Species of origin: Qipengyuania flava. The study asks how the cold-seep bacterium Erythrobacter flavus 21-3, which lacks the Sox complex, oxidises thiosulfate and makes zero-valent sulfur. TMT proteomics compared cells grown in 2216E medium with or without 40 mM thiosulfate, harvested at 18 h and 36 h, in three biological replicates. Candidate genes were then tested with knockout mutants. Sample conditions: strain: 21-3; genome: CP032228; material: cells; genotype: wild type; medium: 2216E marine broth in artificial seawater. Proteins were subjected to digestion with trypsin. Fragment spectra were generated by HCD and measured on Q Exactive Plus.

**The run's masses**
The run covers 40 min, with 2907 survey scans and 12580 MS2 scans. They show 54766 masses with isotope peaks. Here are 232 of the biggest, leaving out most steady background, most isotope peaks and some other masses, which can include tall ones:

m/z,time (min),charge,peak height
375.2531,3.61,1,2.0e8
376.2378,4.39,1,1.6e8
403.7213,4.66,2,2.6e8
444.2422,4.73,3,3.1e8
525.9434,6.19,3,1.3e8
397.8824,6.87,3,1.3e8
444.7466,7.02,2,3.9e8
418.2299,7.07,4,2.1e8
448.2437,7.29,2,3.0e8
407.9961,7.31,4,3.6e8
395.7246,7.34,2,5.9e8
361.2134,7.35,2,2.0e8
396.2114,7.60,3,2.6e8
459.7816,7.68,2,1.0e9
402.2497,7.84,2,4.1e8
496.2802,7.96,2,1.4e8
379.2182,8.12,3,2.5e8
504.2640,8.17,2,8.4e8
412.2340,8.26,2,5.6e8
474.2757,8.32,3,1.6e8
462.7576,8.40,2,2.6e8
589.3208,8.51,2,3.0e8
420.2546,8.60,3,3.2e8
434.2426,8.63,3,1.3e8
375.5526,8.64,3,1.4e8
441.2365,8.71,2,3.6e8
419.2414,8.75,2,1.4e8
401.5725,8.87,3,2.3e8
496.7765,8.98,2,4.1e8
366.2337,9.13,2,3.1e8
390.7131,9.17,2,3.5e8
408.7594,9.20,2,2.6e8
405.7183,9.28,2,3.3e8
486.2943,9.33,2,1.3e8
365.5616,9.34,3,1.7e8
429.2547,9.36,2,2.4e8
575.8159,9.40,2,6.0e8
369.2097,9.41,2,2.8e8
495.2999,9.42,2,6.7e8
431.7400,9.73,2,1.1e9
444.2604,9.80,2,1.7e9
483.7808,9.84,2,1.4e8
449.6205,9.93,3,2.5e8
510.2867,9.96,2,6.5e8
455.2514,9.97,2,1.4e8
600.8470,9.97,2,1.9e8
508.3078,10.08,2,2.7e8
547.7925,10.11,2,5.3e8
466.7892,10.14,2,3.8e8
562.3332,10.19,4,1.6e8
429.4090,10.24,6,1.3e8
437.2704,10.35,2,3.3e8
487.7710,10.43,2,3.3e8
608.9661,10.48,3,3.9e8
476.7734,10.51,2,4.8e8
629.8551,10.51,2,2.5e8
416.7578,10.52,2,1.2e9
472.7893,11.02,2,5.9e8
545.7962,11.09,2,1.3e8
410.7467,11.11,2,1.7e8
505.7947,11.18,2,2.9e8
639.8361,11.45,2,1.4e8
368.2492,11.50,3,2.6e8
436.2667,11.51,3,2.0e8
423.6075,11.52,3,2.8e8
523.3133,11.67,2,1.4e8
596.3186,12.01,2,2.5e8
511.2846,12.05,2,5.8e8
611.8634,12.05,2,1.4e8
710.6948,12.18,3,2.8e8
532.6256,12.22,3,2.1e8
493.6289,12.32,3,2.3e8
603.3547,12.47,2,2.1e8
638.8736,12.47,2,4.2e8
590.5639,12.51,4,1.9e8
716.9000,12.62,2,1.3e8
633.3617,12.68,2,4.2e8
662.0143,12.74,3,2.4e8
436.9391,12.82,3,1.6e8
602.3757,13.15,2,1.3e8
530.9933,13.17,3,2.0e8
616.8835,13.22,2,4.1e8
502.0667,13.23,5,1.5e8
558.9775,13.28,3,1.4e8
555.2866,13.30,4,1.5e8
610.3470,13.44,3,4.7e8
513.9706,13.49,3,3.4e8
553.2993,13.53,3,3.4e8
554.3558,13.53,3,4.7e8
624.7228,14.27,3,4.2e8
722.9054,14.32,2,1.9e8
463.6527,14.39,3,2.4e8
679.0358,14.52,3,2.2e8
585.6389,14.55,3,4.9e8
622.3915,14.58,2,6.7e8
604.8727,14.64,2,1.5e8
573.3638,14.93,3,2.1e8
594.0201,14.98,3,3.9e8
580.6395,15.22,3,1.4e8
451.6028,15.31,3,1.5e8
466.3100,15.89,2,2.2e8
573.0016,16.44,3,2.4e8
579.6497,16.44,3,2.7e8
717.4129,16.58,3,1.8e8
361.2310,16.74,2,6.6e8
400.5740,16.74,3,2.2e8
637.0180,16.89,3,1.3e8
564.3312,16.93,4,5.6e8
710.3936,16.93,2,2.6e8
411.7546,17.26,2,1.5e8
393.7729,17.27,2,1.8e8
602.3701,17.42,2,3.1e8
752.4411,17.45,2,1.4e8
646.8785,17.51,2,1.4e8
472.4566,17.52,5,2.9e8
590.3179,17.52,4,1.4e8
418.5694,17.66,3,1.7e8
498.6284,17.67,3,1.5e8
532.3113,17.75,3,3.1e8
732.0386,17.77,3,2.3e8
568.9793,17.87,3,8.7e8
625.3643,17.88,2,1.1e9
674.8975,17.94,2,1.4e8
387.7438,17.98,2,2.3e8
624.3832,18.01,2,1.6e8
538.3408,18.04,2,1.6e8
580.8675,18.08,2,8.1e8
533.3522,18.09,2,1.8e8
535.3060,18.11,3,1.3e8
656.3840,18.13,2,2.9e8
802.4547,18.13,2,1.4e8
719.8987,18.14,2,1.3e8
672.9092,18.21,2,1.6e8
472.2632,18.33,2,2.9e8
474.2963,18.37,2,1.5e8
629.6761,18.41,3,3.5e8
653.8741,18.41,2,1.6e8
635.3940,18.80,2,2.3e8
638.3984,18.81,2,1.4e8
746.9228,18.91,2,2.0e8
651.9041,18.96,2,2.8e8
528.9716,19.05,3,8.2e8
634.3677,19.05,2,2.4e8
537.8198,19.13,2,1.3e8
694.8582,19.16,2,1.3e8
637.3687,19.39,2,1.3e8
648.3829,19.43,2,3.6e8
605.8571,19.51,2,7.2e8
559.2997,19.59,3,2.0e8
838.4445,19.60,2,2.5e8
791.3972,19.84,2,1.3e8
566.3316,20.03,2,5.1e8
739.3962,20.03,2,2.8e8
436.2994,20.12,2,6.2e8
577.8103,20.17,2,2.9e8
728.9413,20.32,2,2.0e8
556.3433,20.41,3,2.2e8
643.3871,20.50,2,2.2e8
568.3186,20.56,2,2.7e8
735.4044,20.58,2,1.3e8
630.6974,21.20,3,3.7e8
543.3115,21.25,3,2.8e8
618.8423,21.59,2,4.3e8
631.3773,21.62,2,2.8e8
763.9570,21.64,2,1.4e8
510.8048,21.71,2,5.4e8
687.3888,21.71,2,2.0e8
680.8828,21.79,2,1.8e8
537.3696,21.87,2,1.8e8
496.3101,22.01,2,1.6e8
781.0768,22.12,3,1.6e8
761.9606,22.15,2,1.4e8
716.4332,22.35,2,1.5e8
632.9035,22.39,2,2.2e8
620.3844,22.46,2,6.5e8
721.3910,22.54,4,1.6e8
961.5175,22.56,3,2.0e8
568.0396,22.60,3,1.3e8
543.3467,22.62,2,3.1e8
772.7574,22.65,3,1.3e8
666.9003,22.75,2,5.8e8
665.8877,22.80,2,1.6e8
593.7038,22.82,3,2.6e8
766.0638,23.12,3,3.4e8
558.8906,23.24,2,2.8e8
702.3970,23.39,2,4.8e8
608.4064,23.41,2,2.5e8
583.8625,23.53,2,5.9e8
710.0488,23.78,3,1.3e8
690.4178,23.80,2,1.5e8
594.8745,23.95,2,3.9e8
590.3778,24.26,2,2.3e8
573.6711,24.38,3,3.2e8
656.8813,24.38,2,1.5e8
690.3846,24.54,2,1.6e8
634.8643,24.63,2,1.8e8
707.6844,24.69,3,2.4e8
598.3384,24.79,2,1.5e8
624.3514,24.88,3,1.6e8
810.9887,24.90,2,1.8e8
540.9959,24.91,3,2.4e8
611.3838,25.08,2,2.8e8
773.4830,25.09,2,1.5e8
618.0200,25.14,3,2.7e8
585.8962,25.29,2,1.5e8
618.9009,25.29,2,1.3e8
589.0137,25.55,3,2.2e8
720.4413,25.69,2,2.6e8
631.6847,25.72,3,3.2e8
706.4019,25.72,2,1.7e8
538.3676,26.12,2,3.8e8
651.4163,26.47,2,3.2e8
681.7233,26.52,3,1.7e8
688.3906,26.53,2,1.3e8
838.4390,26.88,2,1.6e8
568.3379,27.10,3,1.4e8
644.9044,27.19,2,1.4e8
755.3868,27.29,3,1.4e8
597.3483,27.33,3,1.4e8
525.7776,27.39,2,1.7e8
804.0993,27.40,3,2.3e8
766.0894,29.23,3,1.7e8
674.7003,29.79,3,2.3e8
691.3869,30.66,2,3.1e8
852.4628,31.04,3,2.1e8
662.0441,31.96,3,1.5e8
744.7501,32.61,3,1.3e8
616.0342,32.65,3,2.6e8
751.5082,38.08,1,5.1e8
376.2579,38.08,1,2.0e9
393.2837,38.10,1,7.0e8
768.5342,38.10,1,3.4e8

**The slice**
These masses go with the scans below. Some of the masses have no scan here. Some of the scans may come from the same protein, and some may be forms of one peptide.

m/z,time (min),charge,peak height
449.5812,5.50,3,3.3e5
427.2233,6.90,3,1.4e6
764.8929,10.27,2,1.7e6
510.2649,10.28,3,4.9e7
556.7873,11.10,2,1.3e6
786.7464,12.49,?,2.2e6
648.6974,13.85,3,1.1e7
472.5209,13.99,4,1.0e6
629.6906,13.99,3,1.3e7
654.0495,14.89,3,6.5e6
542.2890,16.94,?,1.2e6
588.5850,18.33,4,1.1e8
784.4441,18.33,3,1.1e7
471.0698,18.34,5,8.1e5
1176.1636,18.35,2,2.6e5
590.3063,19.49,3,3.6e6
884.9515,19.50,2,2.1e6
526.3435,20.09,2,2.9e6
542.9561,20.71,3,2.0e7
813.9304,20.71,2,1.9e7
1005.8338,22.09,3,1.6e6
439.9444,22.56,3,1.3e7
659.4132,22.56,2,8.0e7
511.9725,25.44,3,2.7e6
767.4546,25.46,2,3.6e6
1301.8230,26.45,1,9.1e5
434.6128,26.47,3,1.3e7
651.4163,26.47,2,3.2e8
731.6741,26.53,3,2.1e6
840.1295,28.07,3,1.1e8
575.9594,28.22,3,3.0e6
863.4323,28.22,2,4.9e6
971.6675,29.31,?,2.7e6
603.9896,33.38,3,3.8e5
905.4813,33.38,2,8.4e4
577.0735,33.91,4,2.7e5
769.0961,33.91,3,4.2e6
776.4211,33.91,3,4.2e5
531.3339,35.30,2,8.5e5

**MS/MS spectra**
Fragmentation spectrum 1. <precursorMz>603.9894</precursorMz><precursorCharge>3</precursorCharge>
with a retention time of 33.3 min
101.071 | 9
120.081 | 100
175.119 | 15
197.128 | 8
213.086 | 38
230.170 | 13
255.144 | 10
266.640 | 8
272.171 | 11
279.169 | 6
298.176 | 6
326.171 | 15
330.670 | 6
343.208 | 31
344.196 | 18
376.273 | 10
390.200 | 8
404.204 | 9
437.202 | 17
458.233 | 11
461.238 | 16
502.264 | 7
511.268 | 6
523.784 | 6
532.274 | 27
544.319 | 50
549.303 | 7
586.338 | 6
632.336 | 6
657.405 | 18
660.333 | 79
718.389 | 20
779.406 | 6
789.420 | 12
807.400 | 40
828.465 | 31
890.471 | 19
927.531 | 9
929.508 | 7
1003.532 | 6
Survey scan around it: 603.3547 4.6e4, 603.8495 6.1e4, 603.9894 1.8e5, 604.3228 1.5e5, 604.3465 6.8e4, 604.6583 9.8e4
Proposed peptides:
1) [+229.1629]-C[+57.0215]AAQFLTALFDAPR [0.99]
Peak assignments:
  175.119 y1
  272.171 y2
  343.208 y3
  458.233 y4
  718.389 y6
  789.420 y7
  890.471 y8
  390.200 b1
  461.238 b2
  532.274 b3
  660.333 b4
  807.400 b5
  255.144 y2-17
  632.336 a4
  779.406 a5
  101.071 imm(Q)
  120.081 imm(F)
  230.170 intact tag

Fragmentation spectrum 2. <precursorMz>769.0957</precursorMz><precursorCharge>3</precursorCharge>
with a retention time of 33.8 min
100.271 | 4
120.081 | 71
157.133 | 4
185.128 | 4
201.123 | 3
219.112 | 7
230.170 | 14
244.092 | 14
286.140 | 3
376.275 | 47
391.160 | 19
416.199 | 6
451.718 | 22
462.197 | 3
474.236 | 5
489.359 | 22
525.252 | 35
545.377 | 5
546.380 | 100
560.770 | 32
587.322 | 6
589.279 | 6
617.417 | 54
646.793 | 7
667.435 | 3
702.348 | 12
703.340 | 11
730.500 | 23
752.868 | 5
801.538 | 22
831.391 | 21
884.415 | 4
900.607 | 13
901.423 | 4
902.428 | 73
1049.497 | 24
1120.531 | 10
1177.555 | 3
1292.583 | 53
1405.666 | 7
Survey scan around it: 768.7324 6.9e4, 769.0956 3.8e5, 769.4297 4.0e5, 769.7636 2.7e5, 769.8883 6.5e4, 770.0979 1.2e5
Proposed peptides:
1) [+229.1629]-EDIDEAFAGDIVAIAGLK[+229.1629] [0.99]
Peak assignments:
  376.275 y1
  489.359 y2
  546.380 y3
  617.417 y4
  730.500 y5
  801.538 y6
  900.607 y7
  474.236 b2
  587.322 b3
  702.348 b4
  831.391 b5
  902.428 b6
  1049.497 b7
  1120.531 b8
  1177.555 b9
  1292.583 b10
  1405.666 b11
  884.415 b6-18
  157.133 AI-28 internal
  185.128 AI internal
  219.112 AF internal
  244.092 AGD internal
  286.140 GDI internal
  391.160 FAGD internal
  120.081 imm(F)
  230.170 intact tag

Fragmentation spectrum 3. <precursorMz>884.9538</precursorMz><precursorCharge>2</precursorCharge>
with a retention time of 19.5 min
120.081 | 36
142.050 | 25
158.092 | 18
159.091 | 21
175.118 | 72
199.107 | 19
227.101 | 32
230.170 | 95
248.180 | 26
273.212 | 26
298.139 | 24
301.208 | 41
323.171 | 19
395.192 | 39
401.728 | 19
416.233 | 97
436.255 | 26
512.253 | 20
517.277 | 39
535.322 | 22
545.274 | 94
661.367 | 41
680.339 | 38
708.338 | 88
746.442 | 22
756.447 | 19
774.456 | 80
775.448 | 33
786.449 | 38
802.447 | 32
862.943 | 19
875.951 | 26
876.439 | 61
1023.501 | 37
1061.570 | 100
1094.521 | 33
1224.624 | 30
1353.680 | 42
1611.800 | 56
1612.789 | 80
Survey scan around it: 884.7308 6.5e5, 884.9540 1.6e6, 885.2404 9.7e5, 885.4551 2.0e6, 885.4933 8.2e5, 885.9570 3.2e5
Proposed peptides:
1) [+229.1629]-ADEYPAFAQTTVAR [0.99]
Peak assignments:
  175.118 y1
  1061.570 y10
  1224.624 y11
  1353.680 y12
  301.208 b1
  416.233 b2
  545.274 b3
  708.338 b4
  876.439 b6
  1023.501 b7
  1094.521 b8
  158.092 y1-17
  273.212 a1
  517.277 a3
  680.339 a4
  875.951 parent-18^2
  120.081 imm(F)
  230.170 intact tag

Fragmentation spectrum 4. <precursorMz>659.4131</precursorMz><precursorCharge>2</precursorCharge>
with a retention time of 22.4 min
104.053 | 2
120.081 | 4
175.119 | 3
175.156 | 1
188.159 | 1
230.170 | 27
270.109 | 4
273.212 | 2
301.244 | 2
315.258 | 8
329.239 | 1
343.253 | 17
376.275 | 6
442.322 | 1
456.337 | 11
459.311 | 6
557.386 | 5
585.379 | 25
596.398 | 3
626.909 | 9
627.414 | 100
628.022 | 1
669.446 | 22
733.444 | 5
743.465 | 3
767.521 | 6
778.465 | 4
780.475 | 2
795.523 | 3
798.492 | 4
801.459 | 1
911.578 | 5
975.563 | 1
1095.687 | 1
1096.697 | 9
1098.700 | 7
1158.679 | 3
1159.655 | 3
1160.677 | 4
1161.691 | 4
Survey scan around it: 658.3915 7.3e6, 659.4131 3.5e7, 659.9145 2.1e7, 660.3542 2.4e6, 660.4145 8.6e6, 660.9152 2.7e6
Proposed peptides:
1) [+229.1629]-LLEPIM[+15.9949]K[+229.1629] [0.98]
Peak assignments:
  376.275 y1
  733.444 y4
  975.563 y6
  343.253 b1
  456.337 b2
  585.379 b3
  795.523 b5
  459.311 y2-64
  669.446 y4-64
  798.492 y5-64
  911.578 y6-64
  315.258 a1
  557.386 a3
  767.521 a5
  627.414 parent-64^2
  104.053 imm(M)
  230.170 intact tag

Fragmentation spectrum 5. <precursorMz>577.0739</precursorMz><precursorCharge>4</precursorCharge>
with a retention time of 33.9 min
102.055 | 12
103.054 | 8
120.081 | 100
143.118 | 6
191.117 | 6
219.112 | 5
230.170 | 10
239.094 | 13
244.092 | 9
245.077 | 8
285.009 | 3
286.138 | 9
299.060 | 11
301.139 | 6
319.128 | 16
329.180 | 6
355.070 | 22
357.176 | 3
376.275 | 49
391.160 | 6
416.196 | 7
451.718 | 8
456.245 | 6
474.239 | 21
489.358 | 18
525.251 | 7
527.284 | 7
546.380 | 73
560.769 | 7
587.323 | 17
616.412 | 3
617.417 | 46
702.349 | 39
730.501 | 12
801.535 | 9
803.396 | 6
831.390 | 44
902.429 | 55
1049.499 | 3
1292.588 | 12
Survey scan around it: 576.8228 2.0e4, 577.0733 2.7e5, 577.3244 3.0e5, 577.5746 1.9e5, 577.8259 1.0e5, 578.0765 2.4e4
Same neutral mass as scan 2, at another charge and at about the same time. The peaks in common include scan 2's b7, b10, y1, y2, y3, y4, y5 and y6.
Proposed peptides:
1) [+229.1629]-EDIDEAFAGDIVAIAGLK[+229.1629] [0.99]
Peak assignments:
  376.275 y1
  489.358 y2
  546.380 y3
  617.417 y4
  730.501 y5
  801.535 y6
  474.239 b2
  587.323 b3
  702.349 b4
  831.390 b5
  902.429 b6
  1049.499 b7
  1292.588 b10
  803.396 a5
  191.117 AF-28 internal
  219.112 AF internal
  244.092 AGD internal
  245.077 DE internal
  286.138 GDI internal
  357.176 AGDI internal
  391.160 FAGD internal
  102.055 imm(E)
  120.081 imm(F)
  230.170 intact tag

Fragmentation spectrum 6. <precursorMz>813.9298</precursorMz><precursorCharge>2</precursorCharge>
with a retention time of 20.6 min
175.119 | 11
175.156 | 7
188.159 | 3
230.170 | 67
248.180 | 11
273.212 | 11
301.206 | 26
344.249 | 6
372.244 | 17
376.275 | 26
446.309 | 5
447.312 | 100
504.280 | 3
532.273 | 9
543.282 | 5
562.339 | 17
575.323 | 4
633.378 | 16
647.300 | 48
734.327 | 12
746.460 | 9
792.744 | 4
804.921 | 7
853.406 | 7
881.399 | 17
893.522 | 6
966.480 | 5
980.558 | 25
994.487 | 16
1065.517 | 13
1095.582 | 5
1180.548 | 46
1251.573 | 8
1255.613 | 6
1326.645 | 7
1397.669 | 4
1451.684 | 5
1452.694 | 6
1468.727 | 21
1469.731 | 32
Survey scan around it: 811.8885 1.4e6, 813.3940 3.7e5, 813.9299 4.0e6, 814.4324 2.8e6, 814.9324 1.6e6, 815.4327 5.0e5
Proposed peptides:
1) [+229.1629]-AAC[+57.0215]DSFLADAK[+229.1629] [0.99]
Peak assignments:
  376.275 y1
  447.312 y2
  562.339 y3
  633.378 y4
  746.460 y5
  893.522 y6
  980.558 y7
  1095.582 y8
  1255.613 y9
  1326.645 y10
  301.206 b1
  372.244 b2
  532.273 b3
  647.300 b4
  734.327 b5
  881.399 b6
  994.487 b7
  1065.517 b8
  1180.548 b9
  1251.573 b10
  273.212 a1
  344.249 a2
  504.280 a3
  853.406 a6
  804.921 parent-18^2
  230.170 intact tag

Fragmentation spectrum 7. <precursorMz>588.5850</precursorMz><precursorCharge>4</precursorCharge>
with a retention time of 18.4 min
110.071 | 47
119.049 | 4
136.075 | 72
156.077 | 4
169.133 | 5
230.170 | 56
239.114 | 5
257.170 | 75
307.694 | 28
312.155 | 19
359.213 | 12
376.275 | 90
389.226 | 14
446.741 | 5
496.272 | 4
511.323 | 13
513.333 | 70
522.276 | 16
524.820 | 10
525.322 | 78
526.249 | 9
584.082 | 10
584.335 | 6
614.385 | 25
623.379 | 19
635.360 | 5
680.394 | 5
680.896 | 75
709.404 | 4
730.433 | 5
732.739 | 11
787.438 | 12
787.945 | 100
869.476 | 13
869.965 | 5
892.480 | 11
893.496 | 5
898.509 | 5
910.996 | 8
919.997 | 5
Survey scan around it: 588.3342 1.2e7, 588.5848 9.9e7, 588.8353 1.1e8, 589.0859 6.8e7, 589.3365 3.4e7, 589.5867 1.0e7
Proposed peptides:
1) [+229.1629]-EYLGK[+229.1629]PVDVDYTHK[+229.1629] [0.99]
Peak assignments:
  376.275 y1
  513.333 y2
  257.170 y2^2
  614.385 y3
  307.694 y3^2
  389.226 y4^2
  446.741 y5^2
  496.272 y6^2
  359.213 b1
  522.276 b2
  635.360 b3
  525.322 b5^2
  623.379 b7^2
  680.896 b8^2
  730.433 b9^2
  787.945 b10^2
  869.476 b11^2
  919.997 b12^2
  910.996 b12-18^2
  584.082 parent-18^4
  239.114 TH internal
  312.155 PVD internal
  526.249 PVDVD internal
  110.071 imm(H)
  136.075 imm(Y)
  230.170 intact tag
  584.335 parent-18^4+i

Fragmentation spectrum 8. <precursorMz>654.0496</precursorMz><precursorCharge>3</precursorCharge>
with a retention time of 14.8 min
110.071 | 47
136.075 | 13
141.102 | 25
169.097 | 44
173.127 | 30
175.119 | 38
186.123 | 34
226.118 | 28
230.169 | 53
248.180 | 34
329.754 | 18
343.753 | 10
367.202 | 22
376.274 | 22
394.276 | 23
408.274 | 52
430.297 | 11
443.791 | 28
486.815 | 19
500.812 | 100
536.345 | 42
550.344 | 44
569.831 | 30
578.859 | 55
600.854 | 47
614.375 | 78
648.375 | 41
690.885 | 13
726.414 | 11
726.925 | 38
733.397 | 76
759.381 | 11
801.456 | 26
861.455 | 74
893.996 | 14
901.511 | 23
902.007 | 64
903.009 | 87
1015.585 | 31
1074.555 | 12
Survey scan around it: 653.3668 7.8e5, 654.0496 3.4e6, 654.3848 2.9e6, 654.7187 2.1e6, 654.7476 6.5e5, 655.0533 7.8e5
Proposed peptides:
1) [+229.1629]-K[+229.1629]VEANVGAPQVAYR [0.99]
Peak assignments:
  175.119 y1
  733.397 y6
  367.202 y6^2
  861.455 y8
  343.753 b2^2
  408.274 b3^2
  443.791 b4^2
  500.812 b5^2
  550.344 b6^2
  578.859 b7^2
  614.375 b8^2
  726.925 b10^2
  648.375 parent-17^3
  141.102 AP-28 internal
  169.097 AP internal
  226.118 PQ internal
  136.075 imm(Y)
  230.169 intact tag

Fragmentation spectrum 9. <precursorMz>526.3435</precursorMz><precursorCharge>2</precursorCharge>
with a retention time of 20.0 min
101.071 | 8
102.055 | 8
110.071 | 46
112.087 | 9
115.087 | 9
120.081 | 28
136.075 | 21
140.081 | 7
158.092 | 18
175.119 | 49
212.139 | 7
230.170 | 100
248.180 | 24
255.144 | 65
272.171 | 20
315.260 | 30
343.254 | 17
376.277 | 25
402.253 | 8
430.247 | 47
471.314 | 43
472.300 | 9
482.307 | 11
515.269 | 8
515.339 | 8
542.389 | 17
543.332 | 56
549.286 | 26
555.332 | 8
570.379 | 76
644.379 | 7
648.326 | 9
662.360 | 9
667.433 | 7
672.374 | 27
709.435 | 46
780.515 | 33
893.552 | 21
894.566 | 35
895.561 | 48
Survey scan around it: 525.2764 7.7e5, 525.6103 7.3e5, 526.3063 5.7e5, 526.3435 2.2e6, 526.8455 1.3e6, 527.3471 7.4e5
Proposed peptides:
1) [+229.1629]-IGAVPLPR [0.99]
Peak assignments:
  175.119 y1
  272.171 y2
  482.307 y4
  709.435 y7
  343.254 b1
  471.314 b3
  570.379 b4
  667.433 b5
  780.515 b6
  158.092 y1-17
  255.144 y2-17
  315.260 a1
  542.389 a4
  112.087 imm(R-17)
  230.170 intact tag

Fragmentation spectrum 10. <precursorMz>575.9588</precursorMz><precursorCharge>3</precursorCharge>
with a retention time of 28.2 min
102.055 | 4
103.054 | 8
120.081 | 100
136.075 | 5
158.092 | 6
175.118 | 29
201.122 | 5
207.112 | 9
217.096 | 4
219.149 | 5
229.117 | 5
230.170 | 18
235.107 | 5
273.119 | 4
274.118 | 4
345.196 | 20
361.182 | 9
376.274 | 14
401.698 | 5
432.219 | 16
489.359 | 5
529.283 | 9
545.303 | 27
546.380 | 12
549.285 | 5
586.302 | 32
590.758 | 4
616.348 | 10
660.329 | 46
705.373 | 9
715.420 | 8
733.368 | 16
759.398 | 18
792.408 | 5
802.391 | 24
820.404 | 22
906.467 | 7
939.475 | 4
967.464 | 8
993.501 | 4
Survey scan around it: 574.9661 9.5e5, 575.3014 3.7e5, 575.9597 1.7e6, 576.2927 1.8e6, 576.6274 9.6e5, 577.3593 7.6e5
Proposed peptides:
1) [+229.1629]-DPSGFSFVDLAADR [0.99]
Peak assignments:
  175.118 y1
  361.182 y3
  432.219 y4
  545.303 y5
  660.329 y6
  759.398 y7
  906.467 y8
  993.501 y9
  345.196 b1
  529.283 b3
  586.302 b4
  733.368 b5
  820.404 b6
  967.464 b7
  158.092 y1-17
  273.119 y2-17
  802.391 b6-18
  705.373 a5
  792.408 a6
  939.475 a7
  201.122 DL-28 internal
  207.112 FS-28 internal
  217.096 FS-18 internal
  229.117 DL internal
  235.107 FS internal
  120.081 imm(F)
  230.170 intact tag

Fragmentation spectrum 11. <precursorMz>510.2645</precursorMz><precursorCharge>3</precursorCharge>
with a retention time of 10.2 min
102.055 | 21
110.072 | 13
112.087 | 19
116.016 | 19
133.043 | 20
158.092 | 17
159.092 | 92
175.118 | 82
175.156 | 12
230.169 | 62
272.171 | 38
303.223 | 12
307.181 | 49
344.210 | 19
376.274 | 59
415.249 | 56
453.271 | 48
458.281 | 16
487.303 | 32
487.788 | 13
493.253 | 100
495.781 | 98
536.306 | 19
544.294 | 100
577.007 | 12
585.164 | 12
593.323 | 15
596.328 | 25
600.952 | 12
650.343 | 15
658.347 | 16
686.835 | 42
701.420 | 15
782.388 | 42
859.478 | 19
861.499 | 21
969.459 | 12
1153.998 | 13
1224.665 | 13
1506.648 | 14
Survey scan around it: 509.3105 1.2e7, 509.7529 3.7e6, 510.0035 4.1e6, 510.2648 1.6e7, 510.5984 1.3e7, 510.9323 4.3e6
Proposed peptides:
1) [+229.1629]-NAEWGEANRPR [0.99]
Peak assignments:
  175.118 y1
  272.171 y2
  307.181 y5^2
  493.253 y8^2
  344.210 b1
  415.249 b2
  544.294 b3
  158.092 y1-17
  596.328 y5-17
  782.388 y7-17
  969.459 b7-18
  102.055 imm(E)
  112.087 imm(R-17)
  159.092 imm(W)
  230.169 intact tag

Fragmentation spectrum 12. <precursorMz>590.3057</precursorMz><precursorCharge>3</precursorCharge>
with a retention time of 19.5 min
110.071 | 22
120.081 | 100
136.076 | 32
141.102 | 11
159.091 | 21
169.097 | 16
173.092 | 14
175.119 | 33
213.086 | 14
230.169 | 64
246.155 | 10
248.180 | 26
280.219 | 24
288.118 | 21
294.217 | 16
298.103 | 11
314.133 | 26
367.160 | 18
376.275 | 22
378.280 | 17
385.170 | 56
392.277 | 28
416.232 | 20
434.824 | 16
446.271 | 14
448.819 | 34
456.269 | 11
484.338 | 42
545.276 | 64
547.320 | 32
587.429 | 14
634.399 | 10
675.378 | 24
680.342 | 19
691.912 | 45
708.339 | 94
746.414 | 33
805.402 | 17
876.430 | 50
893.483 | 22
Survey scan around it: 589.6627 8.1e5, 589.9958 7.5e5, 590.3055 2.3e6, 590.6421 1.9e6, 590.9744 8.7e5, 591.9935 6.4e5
Same neutral mass as scan 3, at another charge and at about the same time. The peaks in common include scan 3's b2, b3, b4, b6 and y1.
Proposed peptides:
1) [+229.1629]-ADEYPAFAQTTVAR [0.99]
Peak assignments:
  175.119 y1
  246.155 y2
  446.271 y4
  547.320 y5
  675.378 y6
  746.414 y7
  893.483 y8
  416.232 b2
  545.276 b3
  708.339 b4
  876.430 b6
  680.342 a4
  141.102 PA-28 internal
  169.097 PA internal
  120.081 imm(F)
  136.076 imm(Y)
  230.169 intact tag

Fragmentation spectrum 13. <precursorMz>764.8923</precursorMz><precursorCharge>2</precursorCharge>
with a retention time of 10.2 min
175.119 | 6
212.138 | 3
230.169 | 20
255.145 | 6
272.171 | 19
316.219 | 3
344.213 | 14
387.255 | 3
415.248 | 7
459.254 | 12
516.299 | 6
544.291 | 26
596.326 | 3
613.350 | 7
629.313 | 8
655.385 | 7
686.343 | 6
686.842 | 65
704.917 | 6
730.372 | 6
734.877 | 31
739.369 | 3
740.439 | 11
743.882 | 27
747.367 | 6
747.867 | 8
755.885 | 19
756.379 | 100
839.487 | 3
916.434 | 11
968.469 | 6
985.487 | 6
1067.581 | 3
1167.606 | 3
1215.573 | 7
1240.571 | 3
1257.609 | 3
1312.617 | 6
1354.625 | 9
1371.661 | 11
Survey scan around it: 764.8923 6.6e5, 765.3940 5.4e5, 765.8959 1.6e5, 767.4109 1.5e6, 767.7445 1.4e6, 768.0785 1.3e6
Same neutral mass as scan 11, at another charge and at about the same time. Shared peaks include scan 11's b1, b2, b3, y1 and y2.
Proposed peptides:
1) [+229.1629]-NAEWGEANRPR [0.99]
Peak assignments:
  175.119 y1
  272.171 y2
  613.350 y5
  985.487 y8
  344.213 b1
  415.248 b2
  544.291 b3
  730.372 b4
  916.434 b6
  1257.609 b9
  629.313 b9^2
  255.145 y2-17
  596.326 y5-17
  968.469 y8-17
  1240.571 b9-17
  316.219 a1
  387.255 a2
  516.299 a3
  755.885 parent-18^2
  756.379 parent-17^2
  230.169 intact tag

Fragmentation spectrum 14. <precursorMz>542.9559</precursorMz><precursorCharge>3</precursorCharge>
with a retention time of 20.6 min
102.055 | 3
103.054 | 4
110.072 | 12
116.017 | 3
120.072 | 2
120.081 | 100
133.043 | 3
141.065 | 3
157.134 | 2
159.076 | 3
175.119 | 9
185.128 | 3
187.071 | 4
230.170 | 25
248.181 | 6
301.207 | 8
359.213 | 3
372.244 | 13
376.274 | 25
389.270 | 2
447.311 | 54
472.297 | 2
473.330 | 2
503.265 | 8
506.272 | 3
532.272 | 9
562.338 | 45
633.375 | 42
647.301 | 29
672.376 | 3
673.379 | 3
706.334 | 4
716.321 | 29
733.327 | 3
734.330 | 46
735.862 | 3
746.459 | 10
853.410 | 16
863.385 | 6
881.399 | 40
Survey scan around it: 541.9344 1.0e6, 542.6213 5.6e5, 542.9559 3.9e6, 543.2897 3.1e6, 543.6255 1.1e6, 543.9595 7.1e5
The same neutral mass as scan 6, in a different charge state and at about the same time. The peaks in common include that scan's b4, b5, b6, y1, y2, y3, y4 and y5.
Proposed peptides:
1) [+229.1629]-AAC[+57.0215]DSFLADAK[+229.1629] [0.99]
Peak assignments:
  376.274 y1
  447.311 y2
  562.338 y3
  633.375 y4
  746.459 y5
  301.207 b1
  372.244 b2
  532.272 b3
  647.301 b4
  734.330 b5
  881.399 b6
  716.321 b5-18
  863.385 b6-18
  706.334 a5
  853.410 a6
  157.134 LA-28 internal
  159.076 AD-28 internal
  185.128 LA internal
  187.071 AD internal
  120.081 imm(F)
  133.043 imm(C(cam))
  230.170 intact tag

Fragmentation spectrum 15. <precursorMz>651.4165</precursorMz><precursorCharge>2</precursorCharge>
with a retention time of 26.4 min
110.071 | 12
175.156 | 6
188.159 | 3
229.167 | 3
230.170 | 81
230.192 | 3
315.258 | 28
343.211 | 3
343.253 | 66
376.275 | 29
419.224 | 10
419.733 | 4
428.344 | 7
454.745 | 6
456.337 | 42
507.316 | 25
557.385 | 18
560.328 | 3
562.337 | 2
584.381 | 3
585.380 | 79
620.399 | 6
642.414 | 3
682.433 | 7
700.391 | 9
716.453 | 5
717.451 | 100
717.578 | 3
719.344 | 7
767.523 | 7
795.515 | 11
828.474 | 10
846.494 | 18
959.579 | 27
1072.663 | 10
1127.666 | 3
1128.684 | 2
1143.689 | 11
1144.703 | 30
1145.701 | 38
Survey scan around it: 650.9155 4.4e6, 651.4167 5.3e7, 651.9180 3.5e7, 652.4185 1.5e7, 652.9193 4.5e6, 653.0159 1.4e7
Compared with scan 4, this peptide measures about 15.99 Da lighter. The peaks in common include that scan's b1, b2, b3, b5 and y1. Moved by the same mass: that scan's y4 to 717.451, y6 to 959.579.
Proposed peptides:
1) [+229.1629]-LLEPIMK[+229.1629] [0.99]
Peak assignments:
  376.275 y1
  507.316 y2
  620.399 y3
  717.451 y4
  846.494 y5
  959.579 y6
  343.253 b1
  456.337 b2
  585.380 b3
  682.433 b4
  795.515 b5
  315.258 a1
  428.344 a2
  557.385 a3
  767.523 a5
  642.414 parent-18^2
  230.170 intact tag

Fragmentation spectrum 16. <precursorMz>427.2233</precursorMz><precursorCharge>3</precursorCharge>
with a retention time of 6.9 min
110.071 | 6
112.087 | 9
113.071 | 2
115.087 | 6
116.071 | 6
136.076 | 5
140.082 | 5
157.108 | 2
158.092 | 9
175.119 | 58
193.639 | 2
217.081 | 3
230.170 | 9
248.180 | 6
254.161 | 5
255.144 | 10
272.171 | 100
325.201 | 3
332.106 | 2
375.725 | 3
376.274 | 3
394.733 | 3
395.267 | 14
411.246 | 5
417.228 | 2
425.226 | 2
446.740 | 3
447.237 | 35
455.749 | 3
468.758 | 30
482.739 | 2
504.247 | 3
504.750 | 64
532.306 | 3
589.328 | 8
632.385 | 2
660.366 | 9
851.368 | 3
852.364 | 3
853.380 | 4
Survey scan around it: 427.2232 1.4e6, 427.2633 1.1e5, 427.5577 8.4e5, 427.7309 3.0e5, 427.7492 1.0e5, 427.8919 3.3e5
Proposed peptides:
1) [+229.1629]-RYGATDDPR [0.99]
Peak assignments:
  175.119 y1
  272.171 y2
  193.639 b1^2
  447.237 b6^2
  504.750 b7^2
  157.108 y1-18
  158.092 y1-17
  254.161 y2-18
  255.144 y2-17
  532.306 b2-17
  589.328 b3-17
  660.366 b4-17
  217.081 TD internal
  332.106 TDD internal
  112.087 imm(R-17)
  136.076 imm(Y)
  230.170 intact tag

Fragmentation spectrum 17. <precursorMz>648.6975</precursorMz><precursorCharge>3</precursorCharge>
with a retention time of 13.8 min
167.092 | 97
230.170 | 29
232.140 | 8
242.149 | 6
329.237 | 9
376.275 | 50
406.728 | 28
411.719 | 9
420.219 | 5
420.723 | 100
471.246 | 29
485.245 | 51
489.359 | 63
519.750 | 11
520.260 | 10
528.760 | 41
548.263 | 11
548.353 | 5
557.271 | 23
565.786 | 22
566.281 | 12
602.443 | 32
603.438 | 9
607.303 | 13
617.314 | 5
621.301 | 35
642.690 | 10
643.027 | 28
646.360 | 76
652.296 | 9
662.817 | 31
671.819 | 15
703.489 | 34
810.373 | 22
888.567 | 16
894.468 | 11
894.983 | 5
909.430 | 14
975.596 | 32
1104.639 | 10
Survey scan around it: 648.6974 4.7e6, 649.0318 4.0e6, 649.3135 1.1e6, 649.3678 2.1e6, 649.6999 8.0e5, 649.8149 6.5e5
Proposed peptides:
1) [+229.1629]-VTTDH[+57.0215]ESGQTIIK[+229.1629] [0.75]
Peak assignments:
  376.275 y1
  489.359 y2
  602.443 y3
  703.489 y4
  888.567 y6
  975.596 y7
  1104.639 y8
  329.237 b1
  646.360 b4
  420.723 b5^2
  485.245 b6^2
  528.760 b7^2
  557.271 b8^2
  621.301 b9^2
  671.819 b10^2
  411.719 b5-18^2
  519.750 b7-18^2
  548.263 b8-18^2
  662.817 b10-18^2
  642.690 parent-18^3
  643.027 parent-17^3
  230.170 intact tag

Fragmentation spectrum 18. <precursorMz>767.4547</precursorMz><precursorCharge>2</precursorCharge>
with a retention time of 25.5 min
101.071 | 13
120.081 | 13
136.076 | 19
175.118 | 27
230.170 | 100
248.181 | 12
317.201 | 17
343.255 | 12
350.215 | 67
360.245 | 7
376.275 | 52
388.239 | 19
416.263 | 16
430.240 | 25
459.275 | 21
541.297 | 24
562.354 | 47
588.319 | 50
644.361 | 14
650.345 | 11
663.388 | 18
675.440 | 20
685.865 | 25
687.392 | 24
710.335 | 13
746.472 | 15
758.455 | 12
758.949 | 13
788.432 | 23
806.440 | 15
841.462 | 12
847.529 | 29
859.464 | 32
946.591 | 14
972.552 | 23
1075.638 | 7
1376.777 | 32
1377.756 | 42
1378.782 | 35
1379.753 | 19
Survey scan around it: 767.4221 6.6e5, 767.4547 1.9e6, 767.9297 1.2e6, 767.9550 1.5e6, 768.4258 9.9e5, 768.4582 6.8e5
Proposed peptides:
1) [+229.1629]-SAAEVTALWK[+229.1629] [0.99]
Peak assignments:
  376.275 y1
  562.354 y2
  675.440 y3
  746.472 y4
  847.529 y5
  946.591 y6
  1075.638 y7
  317.201 b1
  388.239 b2
  459.275 b3
  588.319 b4
  687.392 b5
  788.432 b6
  859.464 b7
  972.552 b8
  841.462 b7-18
  360.245 a2
  758.455 parent-18^2
  758.949 parent-17^2
  230.170 intact tag

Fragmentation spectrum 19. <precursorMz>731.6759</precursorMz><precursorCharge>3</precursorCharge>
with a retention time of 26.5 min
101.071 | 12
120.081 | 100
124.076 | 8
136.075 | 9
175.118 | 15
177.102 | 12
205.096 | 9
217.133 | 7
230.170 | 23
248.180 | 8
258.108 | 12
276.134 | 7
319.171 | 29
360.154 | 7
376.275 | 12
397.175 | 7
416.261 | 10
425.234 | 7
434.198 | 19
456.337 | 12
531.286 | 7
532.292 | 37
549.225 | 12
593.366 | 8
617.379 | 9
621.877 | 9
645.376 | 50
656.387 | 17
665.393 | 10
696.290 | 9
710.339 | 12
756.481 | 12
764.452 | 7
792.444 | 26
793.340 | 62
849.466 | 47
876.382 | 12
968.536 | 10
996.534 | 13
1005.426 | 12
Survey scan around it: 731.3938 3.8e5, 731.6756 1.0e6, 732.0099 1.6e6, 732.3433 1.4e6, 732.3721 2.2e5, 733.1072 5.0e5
Proposed peptides:
1) [+229.1629]-SSQLFGFQEM[+15.9949]PFDDSGR [0.99]
Peak assignments:
  175.118 y1
  319.171 y3
  434.198 y4
  549.225 y5
  696.290 y6
  793.340 y7
  397.175 y7^2
  532.292 b3
  645.376 b4
  792.444 b5
  849.466 b6
  996.534 b7
  876.382 y8-64
  1005.426 y9-64
  617.379 a4
  764.452 a5
  968.536 a7
  710.339 parent-64^3
  177.102 FG-28 internal
  205.096 FG internal
  258.108 QE internal
  276.134 FQ internal
  360.154 PFD internal
  101.071 imm(Q)
  120.081 imm(F)
  230.170 intact tag

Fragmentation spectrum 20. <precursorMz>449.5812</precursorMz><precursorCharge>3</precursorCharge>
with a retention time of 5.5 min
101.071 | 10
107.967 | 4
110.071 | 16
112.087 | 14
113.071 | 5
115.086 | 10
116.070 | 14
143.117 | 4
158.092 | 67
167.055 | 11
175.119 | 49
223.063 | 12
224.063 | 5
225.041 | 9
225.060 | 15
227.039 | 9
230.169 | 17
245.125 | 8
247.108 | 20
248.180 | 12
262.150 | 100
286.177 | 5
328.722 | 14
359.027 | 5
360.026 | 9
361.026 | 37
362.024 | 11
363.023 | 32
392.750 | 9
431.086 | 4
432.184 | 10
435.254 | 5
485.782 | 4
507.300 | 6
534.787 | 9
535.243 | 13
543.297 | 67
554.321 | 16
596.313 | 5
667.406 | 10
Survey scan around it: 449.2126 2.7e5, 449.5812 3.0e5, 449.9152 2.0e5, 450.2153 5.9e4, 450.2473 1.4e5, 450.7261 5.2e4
Proposed peptides:
1) [+229.1629]-RGQIQGTDSR [0.99]
Peak assignments:
  175.119 y1
  262.150 y2
  535.243 y5
  286.177 b3^2
  435.254 b6^2
  485.782 b7^2
  543.297 b8^2
  158.092 y1-17
  245.125 y2-17
  554.321 b3-17
  667.406 b4-17
  534.787 b8-17^2
  101.071 imm(Q)
  112.087 imm(R-17)
  230.169 intact tag

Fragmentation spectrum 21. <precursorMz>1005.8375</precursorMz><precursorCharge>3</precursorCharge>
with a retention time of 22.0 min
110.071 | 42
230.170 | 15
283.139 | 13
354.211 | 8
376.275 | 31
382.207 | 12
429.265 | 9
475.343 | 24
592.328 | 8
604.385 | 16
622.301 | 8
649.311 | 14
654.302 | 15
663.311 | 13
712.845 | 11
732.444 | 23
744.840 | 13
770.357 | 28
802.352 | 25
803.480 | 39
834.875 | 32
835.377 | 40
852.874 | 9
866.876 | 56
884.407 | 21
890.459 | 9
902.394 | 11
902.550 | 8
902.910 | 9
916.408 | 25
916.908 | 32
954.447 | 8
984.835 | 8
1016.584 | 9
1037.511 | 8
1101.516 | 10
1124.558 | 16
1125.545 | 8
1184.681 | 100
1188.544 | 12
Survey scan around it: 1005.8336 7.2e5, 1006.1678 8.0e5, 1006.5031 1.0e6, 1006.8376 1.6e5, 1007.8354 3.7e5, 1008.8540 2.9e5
Proposed peptides:
1) [+229.1629]-AQYSM[+15.9949]QFSHYDEVPANVAQEVK[+229.1629] [0.99]
Peak assignments:
  376.275 y1
  475.343 y2
  604.385 y3
  732.444 y4
  803.480 y5
  902.550 y6
  1016.584 y7
  1184.681 y9
  429.265 b2
  592.328 b3
  954.447 b6
  1101.516 b7
  1188.544 b8
  663.311 b9^2
  744.840 b10^2
  802.352 b11^2
  866.876 b12^2
  916.408 b13^2
  890.459 b6-64
  1124.558 b8-64
  654.302 b9-18^2
  283.139 PAN internal
  382.207 VPAN internal
  110.071 imm(H)
  230.170 intact tag
  916.908 b13^2+i

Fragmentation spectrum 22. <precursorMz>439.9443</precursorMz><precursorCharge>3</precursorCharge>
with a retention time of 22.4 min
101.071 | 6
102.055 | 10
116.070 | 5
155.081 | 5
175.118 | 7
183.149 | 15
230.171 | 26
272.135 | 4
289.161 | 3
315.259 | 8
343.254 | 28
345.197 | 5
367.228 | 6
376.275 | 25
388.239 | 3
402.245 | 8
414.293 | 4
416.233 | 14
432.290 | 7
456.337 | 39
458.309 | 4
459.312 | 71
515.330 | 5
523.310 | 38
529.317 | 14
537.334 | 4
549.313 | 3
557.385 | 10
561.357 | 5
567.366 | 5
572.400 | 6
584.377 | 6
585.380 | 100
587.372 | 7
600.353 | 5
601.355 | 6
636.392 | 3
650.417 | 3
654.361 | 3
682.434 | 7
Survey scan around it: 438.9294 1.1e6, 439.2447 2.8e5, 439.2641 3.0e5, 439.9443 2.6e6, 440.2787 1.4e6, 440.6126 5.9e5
The same neutral mass as scan 4, in a different charge state and at about the same time. Shared peaks include that scan's b1, b2, b3 and y1.
Proposed peptides:
1) [+229.1629]-LLEPIM[+15.9949]K[+229.1629] [0.99]
Peak assignments:
  376.275 y1
  523.310 y2
  636.392 y3
  367.228 y4^2
  343.254 b1
  456.337 b2
  585.380 b3
  682.434 b4
  459.312 y2-64
  572.400 y3-64
  567.366 b3-18
  315.259 a1
  557.385 a3
  102.055 imm(E)
  230.171 intact tag
Probable co-eluting peptide: [+229.1629]-DALAQALINR, charge 3, m/z 438.59; its peaks: y1 175.118, y2 289.161, y3 402.245, b2 416.233, y4 515.330, b3 529.317, b4 600.353

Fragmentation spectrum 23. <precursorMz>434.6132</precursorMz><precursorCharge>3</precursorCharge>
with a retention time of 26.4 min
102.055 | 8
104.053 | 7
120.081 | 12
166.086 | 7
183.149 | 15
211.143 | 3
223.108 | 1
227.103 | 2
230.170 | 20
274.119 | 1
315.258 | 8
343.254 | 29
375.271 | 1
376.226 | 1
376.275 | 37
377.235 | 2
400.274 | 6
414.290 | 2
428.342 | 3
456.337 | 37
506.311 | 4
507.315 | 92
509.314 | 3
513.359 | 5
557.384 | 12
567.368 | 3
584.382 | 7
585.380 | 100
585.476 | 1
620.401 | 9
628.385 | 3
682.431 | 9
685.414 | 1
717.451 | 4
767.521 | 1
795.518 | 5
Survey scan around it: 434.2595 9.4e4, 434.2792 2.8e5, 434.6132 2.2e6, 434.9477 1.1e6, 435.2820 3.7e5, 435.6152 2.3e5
The same neutral mass as scan 15, at another charge and at about the same time. The peaks in common include that scan's b2, b3, b4, b5, y1, y2, y3 and y4.
Proposed peptides:
1) [+229.1629]-LLEPIMK[+229.1629] [0.99]
Peak assignments:
  376.275 y1
  507.315 y2
  620.401 y3
  717.451 y4
  343.254 b1
  456.337 b2
  585.380 b3
  682.431 b4
  795.518 b5
  567.368 b3-18
  315.258 a1
  428.342 a2
  557.384 a3
  767.521 a5
  183.149 PI-28 internal
  211.143 PI internal
  227.103 EP internal
  102.055 imm(E)
  104.053 imm(M)
  230.170 intact tag

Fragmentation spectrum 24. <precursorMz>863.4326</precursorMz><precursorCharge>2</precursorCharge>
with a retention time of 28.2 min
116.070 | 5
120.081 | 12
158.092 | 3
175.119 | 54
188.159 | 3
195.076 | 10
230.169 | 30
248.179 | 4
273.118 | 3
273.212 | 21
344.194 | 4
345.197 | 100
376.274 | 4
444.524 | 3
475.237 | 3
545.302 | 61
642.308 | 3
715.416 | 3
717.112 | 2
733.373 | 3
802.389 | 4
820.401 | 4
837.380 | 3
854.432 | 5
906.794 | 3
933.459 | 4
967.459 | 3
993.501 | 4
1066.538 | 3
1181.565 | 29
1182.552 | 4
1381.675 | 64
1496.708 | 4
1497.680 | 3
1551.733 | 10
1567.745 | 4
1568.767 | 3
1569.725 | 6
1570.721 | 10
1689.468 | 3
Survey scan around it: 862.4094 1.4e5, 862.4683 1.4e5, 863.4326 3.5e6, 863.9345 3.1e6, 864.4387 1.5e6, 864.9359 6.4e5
Same neutral mass as scan 10, at another charge and at about the same time. The peaks in common include that scan's b1, b5, b6, y1, y5 and y9.
Proposed peptides:
1) [+229.1629]-DPSGFSFVDLAADR [0.99]
Peak assignments:
  175.119 y1
  545.302 y5
  993.501 y9
  1381.675 y13
  345.197 b1
  733.373 b5
  820.401 b6
  1066.538 b8
  1181.565 b9
  158.092 y1-17
  273.118 y2-17
  802.389 b6-18
  854.432 parent-18^2
  120.081 imm(F)
  230.169 intact tag

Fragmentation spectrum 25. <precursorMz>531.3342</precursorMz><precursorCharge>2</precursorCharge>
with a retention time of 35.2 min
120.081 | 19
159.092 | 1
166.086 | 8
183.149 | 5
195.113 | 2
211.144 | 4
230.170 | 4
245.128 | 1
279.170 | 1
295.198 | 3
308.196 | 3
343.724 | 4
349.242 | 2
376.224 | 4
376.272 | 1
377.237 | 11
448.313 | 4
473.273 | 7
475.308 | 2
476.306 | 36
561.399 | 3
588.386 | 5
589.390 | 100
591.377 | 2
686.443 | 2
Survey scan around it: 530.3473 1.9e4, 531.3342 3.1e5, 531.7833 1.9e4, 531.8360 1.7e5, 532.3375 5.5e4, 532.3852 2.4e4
Proposed peptides:
1) [+229.1629]-FVLPPLF [0.99]
Peak assignments:
  166.086 y1
  279.170 y2
  376.224 y3
  473.273 y4
  377.237 b1
  476.306 b2
  589.390 b3
  686.443 b4
  349.242 a1
  448.313 a2
  561.399 a3
  183.149 LP-28 internal
  195.113 PP internal
  211.144 LP internal
  308.196 LPP internal
  120.081 imm(F)
  230.170 intact tag

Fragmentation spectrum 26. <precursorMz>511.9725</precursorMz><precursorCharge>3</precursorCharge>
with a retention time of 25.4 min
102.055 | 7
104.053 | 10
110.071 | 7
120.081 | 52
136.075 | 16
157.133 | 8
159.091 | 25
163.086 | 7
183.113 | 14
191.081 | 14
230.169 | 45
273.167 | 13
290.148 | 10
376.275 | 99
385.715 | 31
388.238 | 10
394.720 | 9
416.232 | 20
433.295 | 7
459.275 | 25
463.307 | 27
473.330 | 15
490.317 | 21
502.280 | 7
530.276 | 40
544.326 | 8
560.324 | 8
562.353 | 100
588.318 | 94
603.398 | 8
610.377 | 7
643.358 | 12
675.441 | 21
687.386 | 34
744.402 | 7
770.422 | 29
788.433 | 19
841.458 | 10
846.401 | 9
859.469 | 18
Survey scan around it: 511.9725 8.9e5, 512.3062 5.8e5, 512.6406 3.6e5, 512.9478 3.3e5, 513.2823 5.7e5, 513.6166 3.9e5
The same neutral mass as scan 18, at another charge and at about the same time. The peaks in common include scan 18's b3, b4, b5, b6, b7, y1, y2 and y3.
Proposed peptides:
1) [+229.1629]-SAAEVTALWK[+229.1629] [0.99]
Peak assignments:
  376.275 y1
  562.353 y2
  675.441 y3
  388.238 b2
  459.275 b3
  588.318 b4
  687.386 b5
  788.433 b6
  859.469 b7
  273.167 y2-17^2
  770.422 b6-18
  841.458 b7-18
  560.324 a4
  102.055 imm(E)
  159.091 imm(W)
  230.169 intact tag

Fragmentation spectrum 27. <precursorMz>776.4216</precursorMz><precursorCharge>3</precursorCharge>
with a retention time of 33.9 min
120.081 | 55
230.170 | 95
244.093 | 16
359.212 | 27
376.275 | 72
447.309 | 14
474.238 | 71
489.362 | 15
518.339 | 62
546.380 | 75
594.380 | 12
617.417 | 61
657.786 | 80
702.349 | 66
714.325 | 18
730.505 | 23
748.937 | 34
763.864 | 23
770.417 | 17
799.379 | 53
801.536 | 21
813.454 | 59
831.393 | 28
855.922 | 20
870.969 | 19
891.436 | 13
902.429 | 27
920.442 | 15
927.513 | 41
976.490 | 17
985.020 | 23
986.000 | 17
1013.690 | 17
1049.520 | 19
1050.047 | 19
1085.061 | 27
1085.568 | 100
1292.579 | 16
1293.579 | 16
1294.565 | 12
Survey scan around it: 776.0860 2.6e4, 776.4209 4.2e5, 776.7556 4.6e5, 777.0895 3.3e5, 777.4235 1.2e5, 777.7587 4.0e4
Compared with scan 5, this peptide measures about 21.98 Da heavier. Recurring here: that scan's b5, b6, y1, y2, y3, y4, y5 and y6.
Proposed peptides:
1) [+229.1629]-EDIDEAFAGDIVAIAGLK[+229.1629] + a sodium ion in place of a proton (+21.982 Da) (site open) [0.90]
Peak assignments:
  376.275 y1
  489.362 y2
  546.380 y3
  617.417 y4
  730.505 y5
  801.536 y6
  1013.690 y8
  748.937 y13^2
  813.454 y14^2
  870.969 y15^2
  927.513 y16^2
  985.020 y17^2
  359.212 b1
  474.238 b2
  702.349 b4
  831.393 b5
  902.429 b6
  770.417 parent-18^3
  120.081 imm(F)
  230.170 intact tag

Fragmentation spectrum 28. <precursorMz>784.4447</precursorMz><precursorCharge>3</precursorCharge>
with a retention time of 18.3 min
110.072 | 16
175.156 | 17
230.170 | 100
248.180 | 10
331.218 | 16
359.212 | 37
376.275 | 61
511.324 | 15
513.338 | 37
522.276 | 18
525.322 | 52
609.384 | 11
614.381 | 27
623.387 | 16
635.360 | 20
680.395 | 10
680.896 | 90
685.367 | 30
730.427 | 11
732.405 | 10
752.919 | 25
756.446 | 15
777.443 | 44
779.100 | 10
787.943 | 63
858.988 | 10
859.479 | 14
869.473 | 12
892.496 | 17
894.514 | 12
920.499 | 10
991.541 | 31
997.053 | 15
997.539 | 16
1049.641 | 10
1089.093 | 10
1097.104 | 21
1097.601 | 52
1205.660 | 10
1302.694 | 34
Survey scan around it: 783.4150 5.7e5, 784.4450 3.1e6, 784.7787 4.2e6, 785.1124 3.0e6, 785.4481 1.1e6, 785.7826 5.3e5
The same neutral mass as scan 7, in a different charge state and at about the same time. Shared peaks include scan 7's b7^2, b8^2, b9^2, b10^2, b11^2, y1, y2 and y3.
Proposed peptides:
1) [+229.1629]-EYLGK[+229.1629]PVDVDYTHK[+229.1629] [0.99]
Peak assignments:
  376.275 y1
  513.338 y2
  614.381 y3
  777.443 y4
  991.541 y6
  1302.694 y9
  858.988 y11^2
  997.053 y13^2
  359.212 b1
  522.276 b2
  635.360 b3
  1049.641 b5
  525.322 b5^2
  623.387 b7^2
  680.896 b8^2
  730.427 b9^2
  787.943 b10^2
  869.473 b11^2
  331.218 a1
  110.072 imm(H)
  230.170 intact tag

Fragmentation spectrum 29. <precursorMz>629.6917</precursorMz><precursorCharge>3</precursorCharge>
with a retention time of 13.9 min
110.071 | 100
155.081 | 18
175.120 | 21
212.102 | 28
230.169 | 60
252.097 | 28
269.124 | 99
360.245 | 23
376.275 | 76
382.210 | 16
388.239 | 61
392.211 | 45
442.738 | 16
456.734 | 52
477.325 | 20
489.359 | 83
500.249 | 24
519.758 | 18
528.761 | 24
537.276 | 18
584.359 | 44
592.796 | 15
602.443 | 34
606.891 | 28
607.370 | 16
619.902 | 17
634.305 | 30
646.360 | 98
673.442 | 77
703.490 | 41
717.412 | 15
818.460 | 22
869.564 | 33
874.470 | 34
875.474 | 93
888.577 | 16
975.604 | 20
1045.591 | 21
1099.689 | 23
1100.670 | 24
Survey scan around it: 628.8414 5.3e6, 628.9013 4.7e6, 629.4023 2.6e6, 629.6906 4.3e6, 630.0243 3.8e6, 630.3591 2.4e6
Proposed peptides:
1) [+229.1629]-VTTDHESGQTIIK[+229.1629] [0.99]
Peak assignments:
  376.275 y1
  489.359 y2
  602.443 y3
  703.490 y4
  888.577 y6
  975.604 y7
  646.360 b4
  392.211 b5^2
  456.734 b6^2
  500.249 b7^2
  528.761 b8^2
  592.796 b9^2
  519.758 b8-18^2
  634.305 b10-18^2
  110.071 imm(H)
  230.169 intact tag

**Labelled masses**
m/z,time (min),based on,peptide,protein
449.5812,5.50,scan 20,[+229.1629]-RGQIQGTDSR,fusA
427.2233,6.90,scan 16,[+229.1629]-RYGATDDPR,Uncharacterized protein (A0A3T1CKI2)
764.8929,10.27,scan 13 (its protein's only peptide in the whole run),[+229.1629]-NAEWGEANRPR,Glutathione S-transferase family protein (A0A5P6NBP5) (rests on one peptide)
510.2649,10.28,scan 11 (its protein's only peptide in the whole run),[+229.1629]-NAEWGEANRPR,Glutathione S-transferase family protein (A0A5P6NBP5) (rests on one peptide)
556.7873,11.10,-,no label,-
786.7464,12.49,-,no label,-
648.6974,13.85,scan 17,[+229.1629]-VTTDH[+57.0215]ESGQTIIK[+229.1629] (uncertain),"fusA, if the peptide is right"
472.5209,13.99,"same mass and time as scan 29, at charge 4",[+229.1629]-VTTDHESGQTIIK[+229.1629],fusA
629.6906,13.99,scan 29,[+229.1629]-VTTDHESGQTIIK[+229.1629],fusA
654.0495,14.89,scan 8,[+229.1629]-K[+229.1629]VEANVGAPQVAYR,fusA
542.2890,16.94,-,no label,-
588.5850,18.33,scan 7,[+229.1629]-EYLGK[+229.1629]PVDVDYTHK[+229.1629],fusA
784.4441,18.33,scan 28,[+229.1629]-EYLGK[+229.1629]PVDVDYTHK[+229.1629],fusA
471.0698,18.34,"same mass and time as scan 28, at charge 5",[+229.1629]-EYLGK[+229.1629]PVDVDYTHK[+229.1629],fusA
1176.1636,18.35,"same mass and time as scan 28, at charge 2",[+229.1629]-EYLGK[+229.1629]PVDVDYTHK[+229.1629],fusA
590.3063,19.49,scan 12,[+229.1629]-ADEYPAFAQTTVAR,ParA family protein (A0A5P6NAB4)
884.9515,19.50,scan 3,[+229.1629]-ADEYPAFAQTTVAR,ParA family protein (A0A5P6NAB4)
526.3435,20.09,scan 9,[+229.1629]-IGAVPLPR,Uncharacterized protein (A0A3T1CKI2)
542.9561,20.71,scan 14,[+229.1629]-AAC[+57.0215]DSFLADAK[+229.1629],SpoVT-AbrB domain-containing protein (A0A3T1CH63)
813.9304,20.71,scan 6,[+229.1629]-AAC[+57.0215]DSFLADAK[+229.1629],SpoVT-AbrB domain-containing protein (A0A3T1CH63)
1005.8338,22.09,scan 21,[+229.1629]-AQYSM[+15.9949]QFSHYDEVPANVAQEVK[+229.1629],fusA
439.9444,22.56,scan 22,[+229.1629]-LLEPIM[+15.9949]K[+229.1629],fusA
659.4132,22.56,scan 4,[+229.1629]-LLEPIM[+15.9949]K[+229.1629],fusA
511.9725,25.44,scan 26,[+229.1629]-SAAEVTALWK[+229.1629],ParA family protein (A0A5P6NAB4)
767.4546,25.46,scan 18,[+229.1629]-SAAEVTALWK[+229.1629],ParA family protein (A0A5P6NAB4)
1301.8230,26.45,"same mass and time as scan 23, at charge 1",[+229.1629]-LLEPIMK[+229.1629],fusA
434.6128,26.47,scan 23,[+229.1629]-LLEPIMK[+229.1629],fusA
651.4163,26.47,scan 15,[+229.1629]-LLEPIMK[+229.1629],fusA
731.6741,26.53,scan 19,[+229.1629]-SSQLFGFQEM[+15.9949]PFDDSGR,SpoVT-AbrB domain-containing protein (A0A3T1CH63)
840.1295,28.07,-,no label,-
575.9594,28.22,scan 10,[+229.1629]-DPSGFSFVDLAADR,Uncharacterized protein (A0A3T1CKI2)
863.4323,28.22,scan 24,[+229.1629]-DPSGFSFVDLAADR,Uncharacterized protein (A0A3T1CKI2)
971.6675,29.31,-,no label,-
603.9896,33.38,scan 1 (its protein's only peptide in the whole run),[+229.1629]-C[+57.0215]AAQFLTALFDAPR,ATP-binding protein (A0A5P6NAK6) (rests on one peptide)
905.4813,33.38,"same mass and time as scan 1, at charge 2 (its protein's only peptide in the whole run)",[+229.1629]-C[+57.0215]AAQFLTALFDAPR,ATP-binding protein (A0A5P6NAK6) (rests on one peptide)
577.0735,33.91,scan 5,[+229.1629]-EDIDEAFAGDIVAIAGLK[+229.1629],fusA
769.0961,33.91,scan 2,[+229.1629]-EDIDEAFAGDIVAIAGLK[+229.1629],fusA
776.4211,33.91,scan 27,"[+229.1629]-EDIDEAFAGDIVAIAGLK[+229.1629], carrying a sodium ion in place of a proton (+21.982 Da) at an undetermined site",fusA
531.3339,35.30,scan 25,[+229.1629]-FVLPPLF,SpoVT-AbrB domain-containing protein (A0A3T1CH63)

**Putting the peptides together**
- Scans 2, 4, 5, 7, 8, 15, 20, 21, 22, 23, 27, 28 and 29: 7 peptides of Elongation factor G (fusA, A0A3T1CK08, Qipengyuania flava). These scans cover residues 370-387, 445-457, 476-503, 606-612, 633-642 and 672-693 of its 697 residues. Scan 17 may belong here too.
- Scans 3, 12, 18 and 26: 2 peptides of ParA family protein (D0Y83_06500, A0A5P6NAB4, Qipengyuania flava). These scans cover residues 53-66 and 189-198 of its 238 residues.
- Scans 6, 14, 19 and 25: 3 peptides of SpoVT-AbrB domain-containing protein (EKJ_10900, A0A3T1CH63, Qipengyuania flava). These scans cover residues 20-26, 85-101 and 147-157 of its 161 residues.
- Scans 9, 10, 16 and 24: 3 peptides of Uncharacterized protein (EKJ_23440, A0A3T1CKI2, Qipengyuania flava). These scans cover residues 134-141, 330-343 and 393-401 of its 420 residues.